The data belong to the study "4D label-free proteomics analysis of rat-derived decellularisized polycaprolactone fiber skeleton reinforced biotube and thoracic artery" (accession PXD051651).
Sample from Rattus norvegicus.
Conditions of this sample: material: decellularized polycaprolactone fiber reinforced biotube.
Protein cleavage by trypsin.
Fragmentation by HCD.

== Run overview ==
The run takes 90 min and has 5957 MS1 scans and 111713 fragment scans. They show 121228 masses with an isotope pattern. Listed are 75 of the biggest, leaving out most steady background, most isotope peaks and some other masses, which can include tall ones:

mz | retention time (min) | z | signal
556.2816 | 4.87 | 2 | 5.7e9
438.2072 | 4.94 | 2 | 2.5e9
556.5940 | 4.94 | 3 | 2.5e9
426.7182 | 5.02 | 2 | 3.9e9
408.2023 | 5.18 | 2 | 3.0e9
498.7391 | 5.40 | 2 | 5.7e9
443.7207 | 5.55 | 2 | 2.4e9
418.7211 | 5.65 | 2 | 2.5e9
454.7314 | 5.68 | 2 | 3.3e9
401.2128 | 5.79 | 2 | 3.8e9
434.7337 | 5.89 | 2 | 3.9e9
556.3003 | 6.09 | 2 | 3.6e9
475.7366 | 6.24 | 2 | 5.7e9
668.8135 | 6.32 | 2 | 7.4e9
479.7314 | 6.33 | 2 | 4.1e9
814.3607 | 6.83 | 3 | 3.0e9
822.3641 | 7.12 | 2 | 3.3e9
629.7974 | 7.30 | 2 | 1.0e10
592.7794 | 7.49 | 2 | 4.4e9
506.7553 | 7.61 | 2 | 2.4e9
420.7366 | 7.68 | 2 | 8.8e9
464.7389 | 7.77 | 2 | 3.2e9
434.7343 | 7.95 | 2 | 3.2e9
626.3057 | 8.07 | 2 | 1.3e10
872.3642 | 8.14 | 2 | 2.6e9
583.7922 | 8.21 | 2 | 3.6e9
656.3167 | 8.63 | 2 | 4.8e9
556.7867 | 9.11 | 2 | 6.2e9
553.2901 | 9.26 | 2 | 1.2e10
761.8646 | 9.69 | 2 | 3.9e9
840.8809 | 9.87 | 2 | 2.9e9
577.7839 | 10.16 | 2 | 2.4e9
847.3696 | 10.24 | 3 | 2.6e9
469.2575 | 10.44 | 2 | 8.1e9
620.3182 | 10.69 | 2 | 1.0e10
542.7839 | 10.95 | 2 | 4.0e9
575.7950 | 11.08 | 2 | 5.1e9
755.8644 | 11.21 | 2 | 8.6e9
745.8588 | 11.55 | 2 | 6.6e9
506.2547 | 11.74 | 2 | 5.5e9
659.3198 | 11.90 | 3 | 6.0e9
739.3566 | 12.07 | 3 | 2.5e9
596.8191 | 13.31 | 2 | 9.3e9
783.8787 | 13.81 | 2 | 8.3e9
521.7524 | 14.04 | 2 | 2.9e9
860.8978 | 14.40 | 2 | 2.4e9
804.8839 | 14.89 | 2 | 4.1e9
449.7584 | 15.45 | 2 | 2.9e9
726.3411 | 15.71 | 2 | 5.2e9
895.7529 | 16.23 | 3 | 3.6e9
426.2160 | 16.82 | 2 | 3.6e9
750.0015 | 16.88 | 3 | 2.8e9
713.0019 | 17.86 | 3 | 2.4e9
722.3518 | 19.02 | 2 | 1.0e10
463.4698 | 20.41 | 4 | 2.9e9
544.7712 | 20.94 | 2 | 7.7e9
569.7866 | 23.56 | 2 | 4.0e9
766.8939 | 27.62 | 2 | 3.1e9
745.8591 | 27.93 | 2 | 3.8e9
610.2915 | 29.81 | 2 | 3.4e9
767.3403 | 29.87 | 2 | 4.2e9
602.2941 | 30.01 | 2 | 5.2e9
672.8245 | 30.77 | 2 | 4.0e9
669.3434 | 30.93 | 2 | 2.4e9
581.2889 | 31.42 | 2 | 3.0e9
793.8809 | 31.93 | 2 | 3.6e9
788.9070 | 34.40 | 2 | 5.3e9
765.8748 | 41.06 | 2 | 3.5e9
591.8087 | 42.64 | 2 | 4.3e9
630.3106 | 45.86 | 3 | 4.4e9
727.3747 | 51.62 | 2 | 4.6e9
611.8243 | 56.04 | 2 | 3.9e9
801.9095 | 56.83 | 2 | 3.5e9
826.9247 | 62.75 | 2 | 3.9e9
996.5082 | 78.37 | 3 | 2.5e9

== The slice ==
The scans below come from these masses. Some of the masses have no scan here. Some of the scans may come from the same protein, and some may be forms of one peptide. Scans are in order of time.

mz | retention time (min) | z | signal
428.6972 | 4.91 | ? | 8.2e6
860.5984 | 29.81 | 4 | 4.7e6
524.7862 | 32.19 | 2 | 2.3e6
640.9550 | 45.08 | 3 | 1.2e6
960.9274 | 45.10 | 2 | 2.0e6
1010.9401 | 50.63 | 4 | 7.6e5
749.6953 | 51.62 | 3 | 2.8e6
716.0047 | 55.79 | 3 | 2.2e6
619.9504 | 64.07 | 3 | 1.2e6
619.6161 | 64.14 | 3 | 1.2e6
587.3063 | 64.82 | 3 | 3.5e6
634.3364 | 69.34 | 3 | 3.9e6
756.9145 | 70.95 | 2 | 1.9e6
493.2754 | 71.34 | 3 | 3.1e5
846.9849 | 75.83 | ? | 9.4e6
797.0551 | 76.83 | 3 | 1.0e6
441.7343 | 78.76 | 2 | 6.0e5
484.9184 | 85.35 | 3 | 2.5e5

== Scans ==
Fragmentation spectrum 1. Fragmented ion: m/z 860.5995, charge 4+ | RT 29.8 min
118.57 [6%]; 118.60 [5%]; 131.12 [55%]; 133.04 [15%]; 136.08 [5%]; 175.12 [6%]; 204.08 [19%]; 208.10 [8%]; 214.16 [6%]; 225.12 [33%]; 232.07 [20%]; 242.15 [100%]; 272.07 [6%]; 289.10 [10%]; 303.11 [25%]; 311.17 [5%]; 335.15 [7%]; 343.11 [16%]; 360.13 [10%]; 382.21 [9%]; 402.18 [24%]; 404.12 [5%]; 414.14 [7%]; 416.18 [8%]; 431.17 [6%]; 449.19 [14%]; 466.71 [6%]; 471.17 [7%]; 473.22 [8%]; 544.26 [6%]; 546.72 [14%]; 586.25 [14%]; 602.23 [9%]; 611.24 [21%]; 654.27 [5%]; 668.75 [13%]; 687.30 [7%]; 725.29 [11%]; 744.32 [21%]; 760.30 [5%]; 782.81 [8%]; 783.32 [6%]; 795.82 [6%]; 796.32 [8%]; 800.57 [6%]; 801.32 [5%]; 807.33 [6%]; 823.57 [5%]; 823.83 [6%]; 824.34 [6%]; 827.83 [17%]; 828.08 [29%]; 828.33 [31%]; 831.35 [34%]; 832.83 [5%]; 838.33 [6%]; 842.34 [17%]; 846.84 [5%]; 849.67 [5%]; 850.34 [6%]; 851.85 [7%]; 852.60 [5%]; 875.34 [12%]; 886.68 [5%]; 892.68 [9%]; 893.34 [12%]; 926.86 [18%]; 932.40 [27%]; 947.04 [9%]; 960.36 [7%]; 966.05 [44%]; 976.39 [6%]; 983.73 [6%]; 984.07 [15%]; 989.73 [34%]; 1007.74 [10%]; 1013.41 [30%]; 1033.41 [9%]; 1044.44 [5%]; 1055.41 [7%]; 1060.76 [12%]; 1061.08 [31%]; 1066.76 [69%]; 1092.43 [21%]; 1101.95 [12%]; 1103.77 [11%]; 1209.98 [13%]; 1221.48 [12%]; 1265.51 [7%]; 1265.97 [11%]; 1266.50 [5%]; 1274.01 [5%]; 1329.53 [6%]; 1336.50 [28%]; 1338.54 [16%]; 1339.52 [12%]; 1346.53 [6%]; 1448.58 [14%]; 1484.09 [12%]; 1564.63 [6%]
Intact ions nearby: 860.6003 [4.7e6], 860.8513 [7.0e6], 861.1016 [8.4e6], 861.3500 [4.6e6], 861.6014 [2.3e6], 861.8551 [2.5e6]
Peak annotations: 133.04 = Imm-C(cam), 136.08 = Imm-Y, 175.12 = y1, 204.08 = internal C(cam)A-CO, 214.16 = a2, 225.12 = b2-NH3, 232.07 = internal C(cam)A, 242.15 = b2, 289.10 = internal QC(cam), 303.11 = internal C(cam)AA, 335.15 = y2, 360.13 = internal QC(cam)A, 402.18 = b3, 404.12 = internal C(cam)QD, 416.18 = y7^2+, 431.17 = internal QC(cam)AA, 449.19 = y3, 466.71 = y8^2+, 473.22 = b4, 544.26 = b5, 546.72 = y9^2+, 586.25 = y4, 602.23 = y10-H2O^2+, 611.24 = y10^2+, 668.75 = y11^2+, 687.30 = y5, 725.29 = y12^2+, 744.32 = y6, 782.81 = y13^2+, 831.35 = y7, 838.33 = y14-NH3^2+, 846.84 = y14^2+, 849.67 = y21^3+, 892.68 = y22^3+, 926.86 = y15^2+, 932.40 = y8, 947.04 = y23^3+, 966.05 = y24^3+, 976.39 = y16^2+, 989.73 = y25^3+, 1013.41 = y26^3+, 1033.41 = y17^2+, 1066.76 = y27^3+, 1092.43 = y9, 1101.95 = y18^2+, 1209.98 = y20^2+, 1221.48 = y10, 1265.51 = y21-NH3^2+, 1274.01 = y21^2+, 1329.53 = y22-H2O^2+, 1336.50 = y11, 1338.54 = y22^2+, 1339.52 = b23-H2O^2+, 1448.58 = y24^2+, 1484.09 = y25^2+, 1564.63 = y13
Candidate: IQC(cam)AAGYEQSEHNVC(cam)QDIDEC(cam)TSGTHNC(cam)R
How sure: 99%

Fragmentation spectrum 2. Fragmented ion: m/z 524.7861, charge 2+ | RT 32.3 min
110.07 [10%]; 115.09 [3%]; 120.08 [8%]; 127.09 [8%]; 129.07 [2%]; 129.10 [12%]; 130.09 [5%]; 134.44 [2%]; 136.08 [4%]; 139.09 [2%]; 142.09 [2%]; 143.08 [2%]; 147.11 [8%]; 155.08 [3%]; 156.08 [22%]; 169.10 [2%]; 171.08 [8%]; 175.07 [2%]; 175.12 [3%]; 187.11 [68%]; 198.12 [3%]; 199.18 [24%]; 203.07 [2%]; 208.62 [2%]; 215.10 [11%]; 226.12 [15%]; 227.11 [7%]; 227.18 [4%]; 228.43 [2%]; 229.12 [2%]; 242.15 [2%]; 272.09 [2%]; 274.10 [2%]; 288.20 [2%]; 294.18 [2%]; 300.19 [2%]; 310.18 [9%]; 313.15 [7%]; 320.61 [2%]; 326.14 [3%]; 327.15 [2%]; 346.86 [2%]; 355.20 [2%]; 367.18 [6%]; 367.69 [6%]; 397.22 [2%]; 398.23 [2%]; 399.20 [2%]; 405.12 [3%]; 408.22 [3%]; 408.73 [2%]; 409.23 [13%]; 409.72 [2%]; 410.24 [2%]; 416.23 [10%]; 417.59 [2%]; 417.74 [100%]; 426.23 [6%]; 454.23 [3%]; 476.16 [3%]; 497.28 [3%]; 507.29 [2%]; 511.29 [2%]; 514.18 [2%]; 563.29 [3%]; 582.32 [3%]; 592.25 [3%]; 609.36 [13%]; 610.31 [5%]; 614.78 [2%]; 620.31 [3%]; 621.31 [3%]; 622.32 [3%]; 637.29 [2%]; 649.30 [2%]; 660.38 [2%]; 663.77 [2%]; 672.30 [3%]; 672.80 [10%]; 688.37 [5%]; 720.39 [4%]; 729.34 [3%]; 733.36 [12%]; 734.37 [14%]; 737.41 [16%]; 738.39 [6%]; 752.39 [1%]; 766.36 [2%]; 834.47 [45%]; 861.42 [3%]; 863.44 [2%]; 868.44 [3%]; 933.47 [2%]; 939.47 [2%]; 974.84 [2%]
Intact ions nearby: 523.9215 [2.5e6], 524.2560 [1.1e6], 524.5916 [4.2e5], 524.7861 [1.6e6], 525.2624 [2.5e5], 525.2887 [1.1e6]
Peak annotations: 129.10 = y1-H2O, 130.09 = y1-NH3, 136.08 = Imm-Y, 147.11 = y1, 187.11 = a2, 198.12 = internal PQ-CO, 215.10 = b2, 226.12 = internal PQ, 300.19 = internal SIV, 310.18 = y2, 313.15 = internal PQS, 408.73 = y7-H2O^2+, 409.23 = y7-NH3^2+, 417.74 = y7^2+, 426.23 = internal PQSI, 609.36 = y5, 622.32 = b6-H2O, 688.37 = internal PQSIVY, 720.39 = y6-NH3, 737.41 = y6, 834.47 = y7
Candidate: DVPQSIVYK
How sure: 95%

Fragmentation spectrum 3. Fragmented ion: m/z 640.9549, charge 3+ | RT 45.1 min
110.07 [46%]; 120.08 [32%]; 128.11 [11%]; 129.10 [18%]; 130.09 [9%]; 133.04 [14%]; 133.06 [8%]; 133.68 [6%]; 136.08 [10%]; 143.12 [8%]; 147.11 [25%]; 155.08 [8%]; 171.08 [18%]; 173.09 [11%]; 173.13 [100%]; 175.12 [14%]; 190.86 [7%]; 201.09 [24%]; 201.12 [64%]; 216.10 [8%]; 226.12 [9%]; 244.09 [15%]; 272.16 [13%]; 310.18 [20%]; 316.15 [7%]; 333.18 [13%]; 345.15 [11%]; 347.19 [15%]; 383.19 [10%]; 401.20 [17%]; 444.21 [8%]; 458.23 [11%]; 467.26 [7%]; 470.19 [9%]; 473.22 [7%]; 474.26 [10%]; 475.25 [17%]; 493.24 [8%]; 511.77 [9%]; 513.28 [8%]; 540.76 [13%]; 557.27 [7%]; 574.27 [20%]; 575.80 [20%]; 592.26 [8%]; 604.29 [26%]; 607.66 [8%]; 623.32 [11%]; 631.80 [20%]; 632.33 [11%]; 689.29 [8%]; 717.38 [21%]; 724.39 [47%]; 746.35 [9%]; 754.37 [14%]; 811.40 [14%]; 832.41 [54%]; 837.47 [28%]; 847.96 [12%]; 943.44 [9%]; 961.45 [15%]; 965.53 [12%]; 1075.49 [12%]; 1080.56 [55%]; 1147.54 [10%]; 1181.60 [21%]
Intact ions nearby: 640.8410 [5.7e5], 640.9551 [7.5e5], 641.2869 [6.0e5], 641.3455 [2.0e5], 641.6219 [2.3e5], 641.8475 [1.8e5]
Peak annotations: 129.10 = y1-H2O, 130.09 = y1-NH3, 133.04 = Imm-C(cam), 147.11 = y1, 173.13 = a2, 201.12 = b2, 272.16 = b3, 347.19 = y3, 383.19 = b4-H2O, 401.20 = b4, 475.25 = y4, 604.29 = y5, 717.38 = y6, 832.41 = y7, 943.44 = y8-H2O, 961.45 = y8, 1075.49 = y9
Candidate: SLAELGDC(cam)NEDLEQAEK
How sure: 99%

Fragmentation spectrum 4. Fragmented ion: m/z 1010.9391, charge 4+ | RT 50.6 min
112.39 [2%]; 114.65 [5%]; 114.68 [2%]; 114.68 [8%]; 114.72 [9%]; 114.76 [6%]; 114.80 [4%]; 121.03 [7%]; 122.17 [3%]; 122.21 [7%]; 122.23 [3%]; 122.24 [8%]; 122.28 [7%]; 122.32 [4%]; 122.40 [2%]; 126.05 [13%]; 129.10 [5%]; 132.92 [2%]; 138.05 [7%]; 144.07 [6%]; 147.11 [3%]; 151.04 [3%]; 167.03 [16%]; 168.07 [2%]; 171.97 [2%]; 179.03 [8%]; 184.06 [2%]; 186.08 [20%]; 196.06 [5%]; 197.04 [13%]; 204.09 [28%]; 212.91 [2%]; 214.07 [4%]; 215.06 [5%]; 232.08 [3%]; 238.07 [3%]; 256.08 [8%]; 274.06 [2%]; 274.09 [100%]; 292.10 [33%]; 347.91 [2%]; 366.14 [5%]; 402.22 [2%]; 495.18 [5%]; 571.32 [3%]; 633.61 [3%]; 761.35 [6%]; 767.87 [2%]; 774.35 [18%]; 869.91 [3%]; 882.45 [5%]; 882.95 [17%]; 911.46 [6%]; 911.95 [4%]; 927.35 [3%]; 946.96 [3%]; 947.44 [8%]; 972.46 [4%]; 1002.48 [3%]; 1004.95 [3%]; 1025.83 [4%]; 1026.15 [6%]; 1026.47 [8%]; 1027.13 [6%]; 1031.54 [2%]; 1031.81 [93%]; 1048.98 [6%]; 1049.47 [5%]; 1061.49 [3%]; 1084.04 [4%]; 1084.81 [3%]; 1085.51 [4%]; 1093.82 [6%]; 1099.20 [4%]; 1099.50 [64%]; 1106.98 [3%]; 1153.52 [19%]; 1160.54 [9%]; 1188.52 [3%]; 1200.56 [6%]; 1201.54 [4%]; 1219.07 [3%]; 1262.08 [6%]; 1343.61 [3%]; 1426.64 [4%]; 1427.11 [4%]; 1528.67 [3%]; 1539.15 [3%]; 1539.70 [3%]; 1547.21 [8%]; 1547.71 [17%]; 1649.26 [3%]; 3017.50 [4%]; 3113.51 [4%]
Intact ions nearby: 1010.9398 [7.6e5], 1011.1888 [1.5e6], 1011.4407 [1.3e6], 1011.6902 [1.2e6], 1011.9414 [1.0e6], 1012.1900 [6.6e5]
Peak annotations: no ion series assigned
Candidate: no confident match

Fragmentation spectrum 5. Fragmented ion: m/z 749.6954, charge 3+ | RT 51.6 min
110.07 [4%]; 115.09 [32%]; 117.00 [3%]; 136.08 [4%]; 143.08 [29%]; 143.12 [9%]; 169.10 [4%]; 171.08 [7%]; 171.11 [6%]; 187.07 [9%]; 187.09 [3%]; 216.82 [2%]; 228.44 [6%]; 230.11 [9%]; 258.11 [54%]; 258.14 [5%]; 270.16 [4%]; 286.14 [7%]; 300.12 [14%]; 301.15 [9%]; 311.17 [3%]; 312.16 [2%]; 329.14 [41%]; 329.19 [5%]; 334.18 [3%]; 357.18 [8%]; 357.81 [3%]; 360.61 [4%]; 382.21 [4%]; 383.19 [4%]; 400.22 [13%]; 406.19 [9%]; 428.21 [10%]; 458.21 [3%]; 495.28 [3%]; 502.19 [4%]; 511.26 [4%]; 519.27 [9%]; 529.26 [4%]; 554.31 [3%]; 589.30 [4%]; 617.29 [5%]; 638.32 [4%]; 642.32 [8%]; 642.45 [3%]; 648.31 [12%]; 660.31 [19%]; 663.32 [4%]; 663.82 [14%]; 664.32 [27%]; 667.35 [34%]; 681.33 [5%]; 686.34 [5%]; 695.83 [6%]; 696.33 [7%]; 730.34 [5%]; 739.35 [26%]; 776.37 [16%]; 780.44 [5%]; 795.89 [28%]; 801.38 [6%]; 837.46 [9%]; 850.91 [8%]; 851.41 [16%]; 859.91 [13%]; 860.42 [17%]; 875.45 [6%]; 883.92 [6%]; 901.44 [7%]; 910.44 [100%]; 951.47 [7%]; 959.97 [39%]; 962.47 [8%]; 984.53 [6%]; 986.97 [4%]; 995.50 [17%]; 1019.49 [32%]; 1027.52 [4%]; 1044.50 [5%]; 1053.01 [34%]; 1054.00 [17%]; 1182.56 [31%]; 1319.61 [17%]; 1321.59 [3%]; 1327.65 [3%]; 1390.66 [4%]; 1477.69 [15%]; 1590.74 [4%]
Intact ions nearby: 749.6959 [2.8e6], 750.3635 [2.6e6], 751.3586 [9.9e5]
Peak annotations: 110.07 = Imm-H, 115.09 = a2, 136.08 = Imm-Y, 143.08 = b2, 143.12 = internal AV-CO, 171.11 = internal AV, 187.07 = internal AD, 230.11 = a3, 258.11 = b3, 286.14 = internal DAV, 301.15 = a4, 329.14 = b4, 357.18 = internal VQE, 400.22 = a5, 406.19 = y3, 428.21 = b5, 511.26 = b6-H2O, 519.27 = y4, 529.26 = b6, 648.31 = y5, 660.31 = y11^2+, 695.83 = y12^2+, 696.33 = y12^2+ isotope, 730.34 = y13-H2O^2+, 739.35 = y13^2+, 776.37 = y6, 795.89 = y14^2+, 850.91 = y15-H2O^2+, 851.41 = y15-NH3^2+, 859.91 = y15^2+, 860.42 = y15^2+ isotope, 875.45 = y7, 901.44 = y16-H2O^2+, 910.44 = y16^2+, 951.47 = y17-NH3^2+, 959.97 = y17^2+, 962.47 = y8, 986.97 = y18-NH3^2+, 995.50 = y18^2+, 1019.49 = y9, 1044.50 = y19-NH3^2+, 1053.01 = y19^2+, 1182.56 = y10, 1319.61 = y11, 1390.66 = y12, 1477.69 = y13
Candidate: AADAVTQISAHYGSVQEIC(cam)AR
How sure: 99%

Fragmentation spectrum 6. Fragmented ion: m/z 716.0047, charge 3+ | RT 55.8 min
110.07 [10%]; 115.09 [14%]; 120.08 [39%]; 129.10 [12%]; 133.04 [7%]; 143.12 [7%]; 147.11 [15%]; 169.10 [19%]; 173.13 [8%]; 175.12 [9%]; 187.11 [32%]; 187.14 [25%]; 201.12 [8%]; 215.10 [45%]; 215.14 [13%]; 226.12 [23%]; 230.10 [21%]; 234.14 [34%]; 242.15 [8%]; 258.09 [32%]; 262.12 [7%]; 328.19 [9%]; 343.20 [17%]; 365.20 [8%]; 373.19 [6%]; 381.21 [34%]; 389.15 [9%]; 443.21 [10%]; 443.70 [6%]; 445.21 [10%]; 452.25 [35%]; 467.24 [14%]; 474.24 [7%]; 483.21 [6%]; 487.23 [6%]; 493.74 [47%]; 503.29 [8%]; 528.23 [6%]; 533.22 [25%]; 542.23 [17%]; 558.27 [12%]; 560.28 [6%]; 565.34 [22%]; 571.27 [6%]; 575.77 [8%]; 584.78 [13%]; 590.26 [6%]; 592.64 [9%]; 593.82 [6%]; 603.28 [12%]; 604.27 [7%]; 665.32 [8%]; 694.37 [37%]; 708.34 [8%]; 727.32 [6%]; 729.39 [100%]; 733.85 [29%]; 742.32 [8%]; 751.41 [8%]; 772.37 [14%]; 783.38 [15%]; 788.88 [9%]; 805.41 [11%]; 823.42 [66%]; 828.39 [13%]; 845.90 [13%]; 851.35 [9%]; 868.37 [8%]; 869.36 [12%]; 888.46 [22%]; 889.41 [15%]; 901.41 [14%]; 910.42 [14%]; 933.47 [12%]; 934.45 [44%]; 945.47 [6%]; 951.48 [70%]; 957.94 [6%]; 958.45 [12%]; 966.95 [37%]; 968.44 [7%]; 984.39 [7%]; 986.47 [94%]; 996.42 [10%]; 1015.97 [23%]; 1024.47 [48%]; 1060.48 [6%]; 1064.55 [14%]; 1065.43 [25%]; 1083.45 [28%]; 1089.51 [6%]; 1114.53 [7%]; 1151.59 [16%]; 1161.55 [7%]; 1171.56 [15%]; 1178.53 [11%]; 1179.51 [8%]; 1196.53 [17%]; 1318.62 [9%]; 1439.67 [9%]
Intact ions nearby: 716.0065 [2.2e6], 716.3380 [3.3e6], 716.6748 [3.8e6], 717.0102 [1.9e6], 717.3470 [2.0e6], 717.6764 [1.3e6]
Peak annotations: 120.08 = Imm-F, 133.04 = Imm-C(cam), 175.12 = y1, 187.14 = a2, 215.14 = b2, 226.12 = internal GAP, 262.12 = internal FGG, 343.20 = b3, 365.20 = y6^2+, 373.19 = internal IQM, 389.15 = internal QME, 445.21 = y7^2+, 474.24 = b4, 487.23 = internal PQFGG, 493.74 = y8^2+, 503.29 = y4, 603.28 = b5, 729.39 = y6, 772.37 = y14^2+, 828.39 = b7, 889.41 = y7, 957.94 = y17-NH3^2+, 958.45 = b8-NH3, 986.47 = y8, 1089.51 = b10, 1114.53 = y10, 1171.56 = y11, 1318.62 = y12
Candidate: TIQMEPQFGGAPC(cam)PETVQR
How sure: 99%

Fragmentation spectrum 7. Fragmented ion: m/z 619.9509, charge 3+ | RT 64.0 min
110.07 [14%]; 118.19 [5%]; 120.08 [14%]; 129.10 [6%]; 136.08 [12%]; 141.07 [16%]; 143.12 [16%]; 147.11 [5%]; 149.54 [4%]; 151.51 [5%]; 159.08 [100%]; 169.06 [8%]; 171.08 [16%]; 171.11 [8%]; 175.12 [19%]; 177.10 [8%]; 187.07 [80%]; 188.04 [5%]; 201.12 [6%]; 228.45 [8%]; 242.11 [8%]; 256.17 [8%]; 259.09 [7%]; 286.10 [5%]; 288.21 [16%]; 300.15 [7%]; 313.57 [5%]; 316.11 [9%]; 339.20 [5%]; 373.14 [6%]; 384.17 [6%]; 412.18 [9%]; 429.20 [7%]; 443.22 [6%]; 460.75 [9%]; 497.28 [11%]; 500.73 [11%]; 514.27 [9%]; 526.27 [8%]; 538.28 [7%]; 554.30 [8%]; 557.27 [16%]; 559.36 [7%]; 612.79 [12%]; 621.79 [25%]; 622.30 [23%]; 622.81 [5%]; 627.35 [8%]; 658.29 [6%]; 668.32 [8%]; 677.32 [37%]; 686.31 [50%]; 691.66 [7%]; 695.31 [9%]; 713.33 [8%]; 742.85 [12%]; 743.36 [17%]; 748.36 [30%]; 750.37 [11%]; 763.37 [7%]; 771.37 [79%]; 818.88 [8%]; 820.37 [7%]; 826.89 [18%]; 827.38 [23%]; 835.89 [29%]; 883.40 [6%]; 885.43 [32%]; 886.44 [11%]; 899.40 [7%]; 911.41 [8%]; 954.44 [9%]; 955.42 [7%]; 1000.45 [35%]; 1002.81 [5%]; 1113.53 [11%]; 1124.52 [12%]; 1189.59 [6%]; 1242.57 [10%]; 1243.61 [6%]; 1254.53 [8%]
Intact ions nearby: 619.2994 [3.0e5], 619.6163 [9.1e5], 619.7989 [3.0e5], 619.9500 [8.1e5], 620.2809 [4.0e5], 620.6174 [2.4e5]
Peak annotations: 110.07 = Imm-H, 143.12 = internal GL-CO, 159.08 = a2, 169.06 = b2-H2O, 171.11 = internal GL, 175.12 = y1, 187.07 = b2, 259.09 = internal EE, 288.21 = y2, 300.15 = internal EGL, 316.11 = b3, 373.14 = b4, 429.20 = internal EGLE, 443.22 = y7^2+, 500.73 = y8^2+, 557.27 = y9^2+, 612.79 = y10-H2O^2+, 621.79 = y10^2+, 686.31 = y11^2+, 742.85 = y12^2+, 748.36 = y6, 771.37 = y13^2+, 826.89 = y14-H2O^2+, 827.38 = y14-NH3^2+, 835.89 = y14^2+, 885.43 = y7, 1000.45 = y8, 1113.53 = y9, 1242.57 = y10
Candidate: DAEGLEEIDHAEMELR with an M+1 precursor
How sure: 99%

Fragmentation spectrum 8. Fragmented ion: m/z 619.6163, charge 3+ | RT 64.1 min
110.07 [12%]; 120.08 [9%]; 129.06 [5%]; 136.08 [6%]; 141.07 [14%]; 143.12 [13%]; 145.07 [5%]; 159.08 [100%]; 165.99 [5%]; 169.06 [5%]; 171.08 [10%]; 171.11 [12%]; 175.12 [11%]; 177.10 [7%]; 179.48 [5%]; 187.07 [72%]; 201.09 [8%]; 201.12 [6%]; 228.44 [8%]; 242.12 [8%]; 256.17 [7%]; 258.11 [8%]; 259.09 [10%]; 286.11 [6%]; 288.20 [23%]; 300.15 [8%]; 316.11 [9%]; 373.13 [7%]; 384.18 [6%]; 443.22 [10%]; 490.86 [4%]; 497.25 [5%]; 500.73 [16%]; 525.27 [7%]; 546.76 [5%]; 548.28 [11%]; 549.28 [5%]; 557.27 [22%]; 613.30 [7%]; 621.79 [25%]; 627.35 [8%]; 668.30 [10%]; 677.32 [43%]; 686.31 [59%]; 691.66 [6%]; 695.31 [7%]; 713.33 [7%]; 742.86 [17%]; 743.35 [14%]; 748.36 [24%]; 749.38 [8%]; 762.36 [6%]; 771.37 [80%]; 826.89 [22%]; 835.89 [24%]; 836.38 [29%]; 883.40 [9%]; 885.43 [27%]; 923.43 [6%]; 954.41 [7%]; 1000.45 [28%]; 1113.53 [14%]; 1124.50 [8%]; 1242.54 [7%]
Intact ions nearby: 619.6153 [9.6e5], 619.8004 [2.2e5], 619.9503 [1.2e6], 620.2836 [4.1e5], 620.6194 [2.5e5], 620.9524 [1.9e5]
Peak annotations: 110.07 = Imm-H, 143.12 = internal GL-CO, 159.08 = a2, 169.06 = b2-H2O, 171.11 = internal GL, 175.12 = y1, 187.07 = b2, 201.09 = internal AE, 258.11 = internal AEG, 259.09 = internal EE, 288.20 = y2, 300.15 = internal EGL, 316.11 = b3, 373.13 = b4, 443.22 = y7^2+, 500.73 = y8^2+, 548.28 = y4, 557.27 = y9^2+, 621.79 = y10^2+, 677.32 = y5, 686.31 = y11^2+, 742.86 = y12^2+, 748.36 = y6, 762.36 = y13-H2O^2+, 771.37 = y13^2+, 826.89 = y14-H2O^2+, 835.89 = y14^2+, 885.43 = y7, 954.41 = b9-H2O, 1000.45 = y8, 1113.53 = y9
Candidate: DAEGLEEIDHAEMELR
How sure: 99%

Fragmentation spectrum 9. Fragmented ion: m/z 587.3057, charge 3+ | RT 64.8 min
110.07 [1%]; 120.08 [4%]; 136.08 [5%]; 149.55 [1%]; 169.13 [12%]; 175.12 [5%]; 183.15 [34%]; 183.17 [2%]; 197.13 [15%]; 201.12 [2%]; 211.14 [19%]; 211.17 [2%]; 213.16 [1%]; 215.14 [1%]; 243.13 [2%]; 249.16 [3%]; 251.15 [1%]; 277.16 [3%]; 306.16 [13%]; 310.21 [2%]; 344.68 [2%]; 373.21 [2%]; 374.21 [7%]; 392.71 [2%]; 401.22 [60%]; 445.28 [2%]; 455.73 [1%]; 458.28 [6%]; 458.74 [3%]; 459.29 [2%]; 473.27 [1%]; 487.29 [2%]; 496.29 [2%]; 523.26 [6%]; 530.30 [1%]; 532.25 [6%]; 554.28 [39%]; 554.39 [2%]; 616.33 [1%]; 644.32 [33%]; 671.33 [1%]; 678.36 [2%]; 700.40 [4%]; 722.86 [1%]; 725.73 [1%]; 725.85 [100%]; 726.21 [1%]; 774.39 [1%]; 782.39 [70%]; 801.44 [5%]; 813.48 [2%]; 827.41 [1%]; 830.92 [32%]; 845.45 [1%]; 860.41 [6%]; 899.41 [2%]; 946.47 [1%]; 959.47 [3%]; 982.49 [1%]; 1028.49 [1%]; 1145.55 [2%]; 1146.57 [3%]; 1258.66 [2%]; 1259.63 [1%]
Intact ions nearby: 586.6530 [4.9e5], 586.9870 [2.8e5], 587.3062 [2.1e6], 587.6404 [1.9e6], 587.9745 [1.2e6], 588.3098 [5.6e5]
Peak annotations: 136.08 = Imm-Y, 169.13 = a2, 175.12 = y1, 183.15 = internal PL-CO, 197.13 = b2, 211.14 = internal PL, 215.14 = internal LE-CO, 243.13 = internal LE, 249.16 = internal LY-CO, 277.16 = internal LY, 306.16 = y2, 310.21 = b3, 344.68 = y5^2+, 374.21 = internal PLY, 392.71 = y6-NH3^2+, 401.22 = y6^2+, 458.74 = y7^2+, 487.29 = internal PLYL, 496.29 = internal IRPE, 523.26 = y8^2+, 532.25 = y4, 554.28 = y13^3+, 616.33 = internal PLYLE, 644.32 = y10^2+, 671.33 = y5-NH3, 725.85 = y11^2+, 782.39 = y12^2+, 801.44 = y6, 830.92 = y13^2+, 959.47 = b8
Candidate: VPLYLEEDIRPEMR
How sure: 99%

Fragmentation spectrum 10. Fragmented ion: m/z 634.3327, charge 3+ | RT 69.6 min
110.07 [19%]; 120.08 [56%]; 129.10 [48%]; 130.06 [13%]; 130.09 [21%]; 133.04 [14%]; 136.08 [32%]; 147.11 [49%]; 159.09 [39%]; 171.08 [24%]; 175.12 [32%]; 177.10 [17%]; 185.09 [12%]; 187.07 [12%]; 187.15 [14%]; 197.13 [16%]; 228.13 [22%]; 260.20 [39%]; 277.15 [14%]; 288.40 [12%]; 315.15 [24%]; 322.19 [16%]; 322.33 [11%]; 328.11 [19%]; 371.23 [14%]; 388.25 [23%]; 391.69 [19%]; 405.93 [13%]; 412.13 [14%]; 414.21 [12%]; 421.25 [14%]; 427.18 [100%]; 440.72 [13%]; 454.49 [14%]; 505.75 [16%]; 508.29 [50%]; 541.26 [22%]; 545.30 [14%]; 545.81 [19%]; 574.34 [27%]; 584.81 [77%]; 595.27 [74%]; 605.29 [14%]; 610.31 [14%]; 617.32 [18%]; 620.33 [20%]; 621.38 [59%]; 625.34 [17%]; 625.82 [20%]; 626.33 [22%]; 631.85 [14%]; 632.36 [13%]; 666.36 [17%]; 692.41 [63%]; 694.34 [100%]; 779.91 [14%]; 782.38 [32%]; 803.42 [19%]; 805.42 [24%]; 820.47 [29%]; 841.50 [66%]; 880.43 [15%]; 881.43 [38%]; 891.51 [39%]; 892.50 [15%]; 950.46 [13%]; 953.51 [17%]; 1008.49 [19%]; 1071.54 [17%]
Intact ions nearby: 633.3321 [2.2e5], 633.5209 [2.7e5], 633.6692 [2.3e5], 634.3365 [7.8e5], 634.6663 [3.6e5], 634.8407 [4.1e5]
Peak annotations: 120.08 = Imm-F, 175.12 = y1, 185.09 = a2, 322.19 = y2, 391.69 = b7^2+, 421.25 = y3, 505.75 = b9^2+, 508.29 = y4, 541.26 = b10^2+, 605.29 = b11^2+, 621.38 = y5, 692.41 = y6, 782.38 = b7, 820.47 = y7, 881.43 = b8, 891.51 = y8
Candidate: DPSKPEQVEAQALSVFR
How sure: 99%

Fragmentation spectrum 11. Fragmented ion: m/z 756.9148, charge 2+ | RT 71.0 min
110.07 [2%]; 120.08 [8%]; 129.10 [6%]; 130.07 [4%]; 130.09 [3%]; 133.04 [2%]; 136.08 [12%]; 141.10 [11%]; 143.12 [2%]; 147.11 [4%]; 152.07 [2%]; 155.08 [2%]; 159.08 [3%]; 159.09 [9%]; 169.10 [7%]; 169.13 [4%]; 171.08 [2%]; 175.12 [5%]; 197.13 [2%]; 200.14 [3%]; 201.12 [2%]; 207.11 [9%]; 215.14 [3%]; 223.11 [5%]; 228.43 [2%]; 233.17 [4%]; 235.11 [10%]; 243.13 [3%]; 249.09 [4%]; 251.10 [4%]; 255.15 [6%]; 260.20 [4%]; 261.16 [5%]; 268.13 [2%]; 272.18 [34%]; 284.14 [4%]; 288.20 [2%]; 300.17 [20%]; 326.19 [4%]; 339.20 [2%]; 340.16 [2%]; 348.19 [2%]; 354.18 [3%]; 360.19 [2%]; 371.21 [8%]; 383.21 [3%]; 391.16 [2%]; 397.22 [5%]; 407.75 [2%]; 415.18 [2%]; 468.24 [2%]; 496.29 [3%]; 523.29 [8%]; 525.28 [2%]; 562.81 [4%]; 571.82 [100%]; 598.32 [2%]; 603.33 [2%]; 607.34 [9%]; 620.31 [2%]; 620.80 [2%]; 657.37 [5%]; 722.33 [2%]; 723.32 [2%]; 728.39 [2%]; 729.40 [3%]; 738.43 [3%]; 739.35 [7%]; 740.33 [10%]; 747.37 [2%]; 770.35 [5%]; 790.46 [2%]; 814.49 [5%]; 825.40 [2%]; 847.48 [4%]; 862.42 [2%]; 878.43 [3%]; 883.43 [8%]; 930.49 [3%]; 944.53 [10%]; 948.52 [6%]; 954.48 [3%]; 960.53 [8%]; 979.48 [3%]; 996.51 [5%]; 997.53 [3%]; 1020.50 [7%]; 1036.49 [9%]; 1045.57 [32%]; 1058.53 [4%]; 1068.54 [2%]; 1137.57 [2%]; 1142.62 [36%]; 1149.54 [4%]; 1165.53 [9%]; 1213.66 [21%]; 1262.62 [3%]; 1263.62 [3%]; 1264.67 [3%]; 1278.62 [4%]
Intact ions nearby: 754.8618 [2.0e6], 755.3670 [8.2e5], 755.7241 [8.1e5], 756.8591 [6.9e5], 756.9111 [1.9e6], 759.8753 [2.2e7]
Peak annotations: 129.10 = y1-H2O, 130.09 = y1-NH3, 133.04 = Imm-C(cam), 141.10 = internal AP-CO, 147.11 = y1, 159.08 = internal TG, 159.09 = Imm-W, 169.10 = internal AP, 260.20 = y2, 272.18 = a2, 300.17 = b2, 371.21 = b3, 523.29 = y10^2+, 562.81 = y11-H2O^2+, 571.82 = y11^2+, 598.32 = y12-H2O^2+, 607.34 = y12^2+, 790.46 = y7, 847.48 = y8, 948.52 = y9, 1045.57 = y10, 1142.62 = y11, 1213.66 = y12
Candidate: WIAPPTGTGC(cam)VILK
How sure: 99%

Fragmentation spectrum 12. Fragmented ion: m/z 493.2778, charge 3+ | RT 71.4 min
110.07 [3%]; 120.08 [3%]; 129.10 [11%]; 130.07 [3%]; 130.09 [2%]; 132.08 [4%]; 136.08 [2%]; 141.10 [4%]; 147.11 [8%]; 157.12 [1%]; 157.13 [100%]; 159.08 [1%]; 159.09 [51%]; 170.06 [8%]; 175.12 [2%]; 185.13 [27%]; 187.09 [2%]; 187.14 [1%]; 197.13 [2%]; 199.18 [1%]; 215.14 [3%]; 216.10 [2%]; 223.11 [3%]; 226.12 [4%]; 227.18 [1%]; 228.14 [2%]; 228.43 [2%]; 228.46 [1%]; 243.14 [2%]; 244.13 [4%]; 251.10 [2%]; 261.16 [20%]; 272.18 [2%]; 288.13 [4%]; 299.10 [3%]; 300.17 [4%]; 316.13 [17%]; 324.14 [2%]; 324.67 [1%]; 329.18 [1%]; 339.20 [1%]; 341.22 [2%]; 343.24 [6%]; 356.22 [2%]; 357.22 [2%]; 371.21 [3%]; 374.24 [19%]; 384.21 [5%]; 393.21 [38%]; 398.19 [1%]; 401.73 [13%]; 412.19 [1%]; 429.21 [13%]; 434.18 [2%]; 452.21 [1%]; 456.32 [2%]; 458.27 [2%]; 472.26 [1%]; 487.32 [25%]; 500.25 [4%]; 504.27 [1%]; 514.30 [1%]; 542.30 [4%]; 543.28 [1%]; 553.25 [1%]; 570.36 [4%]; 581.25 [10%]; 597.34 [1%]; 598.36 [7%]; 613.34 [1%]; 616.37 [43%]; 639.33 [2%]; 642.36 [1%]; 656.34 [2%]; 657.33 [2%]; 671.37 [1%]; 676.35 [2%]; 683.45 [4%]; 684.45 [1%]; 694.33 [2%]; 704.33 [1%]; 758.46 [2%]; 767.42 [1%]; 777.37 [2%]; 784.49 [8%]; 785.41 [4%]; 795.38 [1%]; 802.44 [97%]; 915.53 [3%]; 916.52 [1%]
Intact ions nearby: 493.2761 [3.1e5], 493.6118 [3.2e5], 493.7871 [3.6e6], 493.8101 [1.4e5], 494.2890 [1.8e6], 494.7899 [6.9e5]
Peak annotations: 110.07 = Imm-H, 129.10 = y1-H2O, 130.09 = y1-NH3, 147.11 = y1, 159.09 = Imm-W, 324.14 = b2, 343.24 = y3, 398.19 = b6^2+, 434.18 = b3-H2O, 452.21 = b3, 456.32 = y4, 570.36 = y5, 581.25 = b4, 683.45 = y6, 694.33 = b5, 777.37 = b6-H2O, 784.49 = y7, 795.38 = b6
Candidate: HWQEITLNLPVK
How sure: 98%

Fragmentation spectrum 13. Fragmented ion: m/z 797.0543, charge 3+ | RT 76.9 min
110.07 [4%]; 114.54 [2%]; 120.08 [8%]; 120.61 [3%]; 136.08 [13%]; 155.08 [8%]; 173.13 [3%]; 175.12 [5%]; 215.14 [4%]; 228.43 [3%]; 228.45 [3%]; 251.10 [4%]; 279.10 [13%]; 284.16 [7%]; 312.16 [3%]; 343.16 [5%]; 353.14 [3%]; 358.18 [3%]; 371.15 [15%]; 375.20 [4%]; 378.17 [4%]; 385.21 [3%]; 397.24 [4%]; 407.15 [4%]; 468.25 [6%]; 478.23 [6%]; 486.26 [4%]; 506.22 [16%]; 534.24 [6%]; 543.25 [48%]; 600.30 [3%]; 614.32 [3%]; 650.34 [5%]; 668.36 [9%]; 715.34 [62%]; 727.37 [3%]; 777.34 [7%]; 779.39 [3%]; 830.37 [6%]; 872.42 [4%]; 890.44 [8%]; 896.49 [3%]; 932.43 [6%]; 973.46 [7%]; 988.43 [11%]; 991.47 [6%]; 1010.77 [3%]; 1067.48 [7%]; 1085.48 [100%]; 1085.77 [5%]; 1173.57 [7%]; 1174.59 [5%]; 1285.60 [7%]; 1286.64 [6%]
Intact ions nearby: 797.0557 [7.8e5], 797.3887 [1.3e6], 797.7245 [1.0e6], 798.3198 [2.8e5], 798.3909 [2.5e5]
Peak annotations: 136.08 = Imm-Y, 155.08 = internal PG, 175.12 = y1, 215.14 = internal IT, 251.10 = a2, 279.10 = b2, 343.16 = internal DVGA, 358.18 = y6^2+, 371.15 = internal PGTD, 375.20 = y3, 378.17 = b3, 478.23 = a5, 506.22 = b5, 534.24 = y10-H2O^2+, 543.25 = y10^2+, 715.34 = y6, 777.34 = b8, 830.37 = y7, 872.42 = b9-H2O, 890.44 = b9, 973.46 = b10-H2O, 988.43 = y9, 991.47 = b10, 1067.48 = y10-H2O, 1085.48 = y10, 1173.57 = b12-H2O, 1285.60 = y12
Candidate: YDVGAPSSITISLPGTDPQDAER
How sure: 99%

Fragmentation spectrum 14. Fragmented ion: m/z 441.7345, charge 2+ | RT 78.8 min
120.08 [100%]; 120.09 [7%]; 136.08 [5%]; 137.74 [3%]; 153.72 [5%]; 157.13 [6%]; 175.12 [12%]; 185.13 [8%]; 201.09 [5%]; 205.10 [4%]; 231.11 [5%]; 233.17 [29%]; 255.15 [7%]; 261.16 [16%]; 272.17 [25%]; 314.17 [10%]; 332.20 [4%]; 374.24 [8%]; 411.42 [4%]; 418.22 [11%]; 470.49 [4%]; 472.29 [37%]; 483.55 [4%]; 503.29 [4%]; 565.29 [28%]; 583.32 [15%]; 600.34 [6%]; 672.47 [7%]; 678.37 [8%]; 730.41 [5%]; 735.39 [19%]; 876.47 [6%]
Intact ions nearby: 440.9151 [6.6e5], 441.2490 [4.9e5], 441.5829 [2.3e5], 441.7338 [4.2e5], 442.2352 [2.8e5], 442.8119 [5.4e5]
Peak annotations: 120.08 = Imm-F, 175.12 = y1, 205.10 = b2, 233.17 = internal IF-CO, 261.16 = internal IF, 418.22 = y3, 565.29 = y4, 678.37 = y5, 735.39 = y6
Candidate: FGIFGWR
How sure: 99%

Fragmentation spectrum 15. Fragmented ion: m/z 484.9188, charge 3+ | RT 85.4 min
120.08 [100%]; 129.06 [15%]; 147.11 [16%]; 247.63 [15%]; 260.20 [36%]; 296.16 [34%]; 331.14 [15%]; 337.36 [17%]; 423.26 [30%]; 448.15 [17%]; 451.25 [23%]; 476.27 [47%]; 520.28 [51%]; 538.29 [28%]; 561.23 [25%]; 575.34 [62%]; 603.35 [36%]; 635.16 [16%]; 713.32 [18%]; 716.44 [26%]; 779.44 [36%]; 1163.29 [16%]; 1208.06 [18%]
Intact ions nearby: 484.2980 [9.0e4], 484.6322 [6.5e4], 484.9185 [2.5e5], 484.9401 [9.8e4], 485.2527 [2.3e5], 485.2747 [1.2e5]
Peak annotations: 120.08 = Imm-F, 147.11 = y1, 260.20 = y2, 448.15 = b4, 476.27 = y4, 561.23 = b5, 575.34 = y5, 779.44 = y7
Candidate: TEC(cam)GLLGFVTDLK
How sure: 99%

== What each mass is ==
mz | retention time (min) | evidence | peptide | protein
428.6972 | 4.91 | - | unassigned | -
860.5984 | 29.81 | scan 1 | IQC(cam)AAGYEQSEHNVC(cam)QDIDEC(cam)TSGTHNC(cam)R | Efemp1
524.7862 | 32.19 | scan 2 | DVPQSIVYK | Efemp1
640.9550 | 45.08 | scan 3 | SLAELGDC(cam)NEDLEQAEK | Spon1
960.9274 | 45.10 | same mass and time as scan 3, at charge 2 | SLAELGDC(cam)NEDLEQAEK | Spon1
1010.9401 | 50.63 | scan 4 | unassigned | -
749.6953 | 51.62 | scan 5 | AADAVTQISAHYGSVQEIC(cam)AR | Atp2b4
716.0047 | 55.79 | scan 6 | TIQMEPQFGGAPC(cam)PETVQR | Spon1
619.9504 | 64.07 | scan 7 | DAEGLEEIDHAEMELR with an M+1 precursor | Atp2b4
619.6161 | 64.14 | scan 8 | DAEGLEEIDHAEMELR | Atp2b4
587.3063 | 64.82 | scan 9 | VPLYLEEDIRPEMR | Scd1
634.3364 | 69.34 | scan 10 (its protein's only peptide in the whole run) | DPSKPEQVEAQALSVFR | Plin3 (rests on one peptide)
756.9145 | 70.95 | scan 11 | WIAPPTGTGC(cam)VILK | Spon1
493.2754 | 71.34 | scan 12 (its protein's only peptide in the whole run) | HWQEITLNLPVK | Alg6 (rests on one peptide)
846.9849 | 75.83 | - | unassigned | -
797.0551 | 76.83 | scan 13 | YDVGAPSSITISLPGTDPQDAER | Tmem115
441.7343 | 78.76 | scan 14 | FGIFGWR | Slc16a1
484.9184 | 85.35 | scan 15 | TEC(cam)GLLGFVTDLK | Atp2b4

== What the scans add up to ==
- Scans 1 and 2: 2 peptides of EGF-containing fibulin-like extracellular matrix protein 1 (Efemp1, O35568). These scans cover residues 157-185 and 388-396 of its 493 residues.
- Scans 3, 6 and 11: 3 peptides of Spondin-1 (Spon1, P35446). These scans cover residues 147-160, 643-659 and 694-712 of its 807 residues.
- Scans 5, 7, 8 and 15: 3 peptides of Plasma membrane calcium-transporting ATPase 4 (Atp2b4, Q64542). These scans cover residues 37-57, 535-547 and 1072-1087 of its 1203 residues.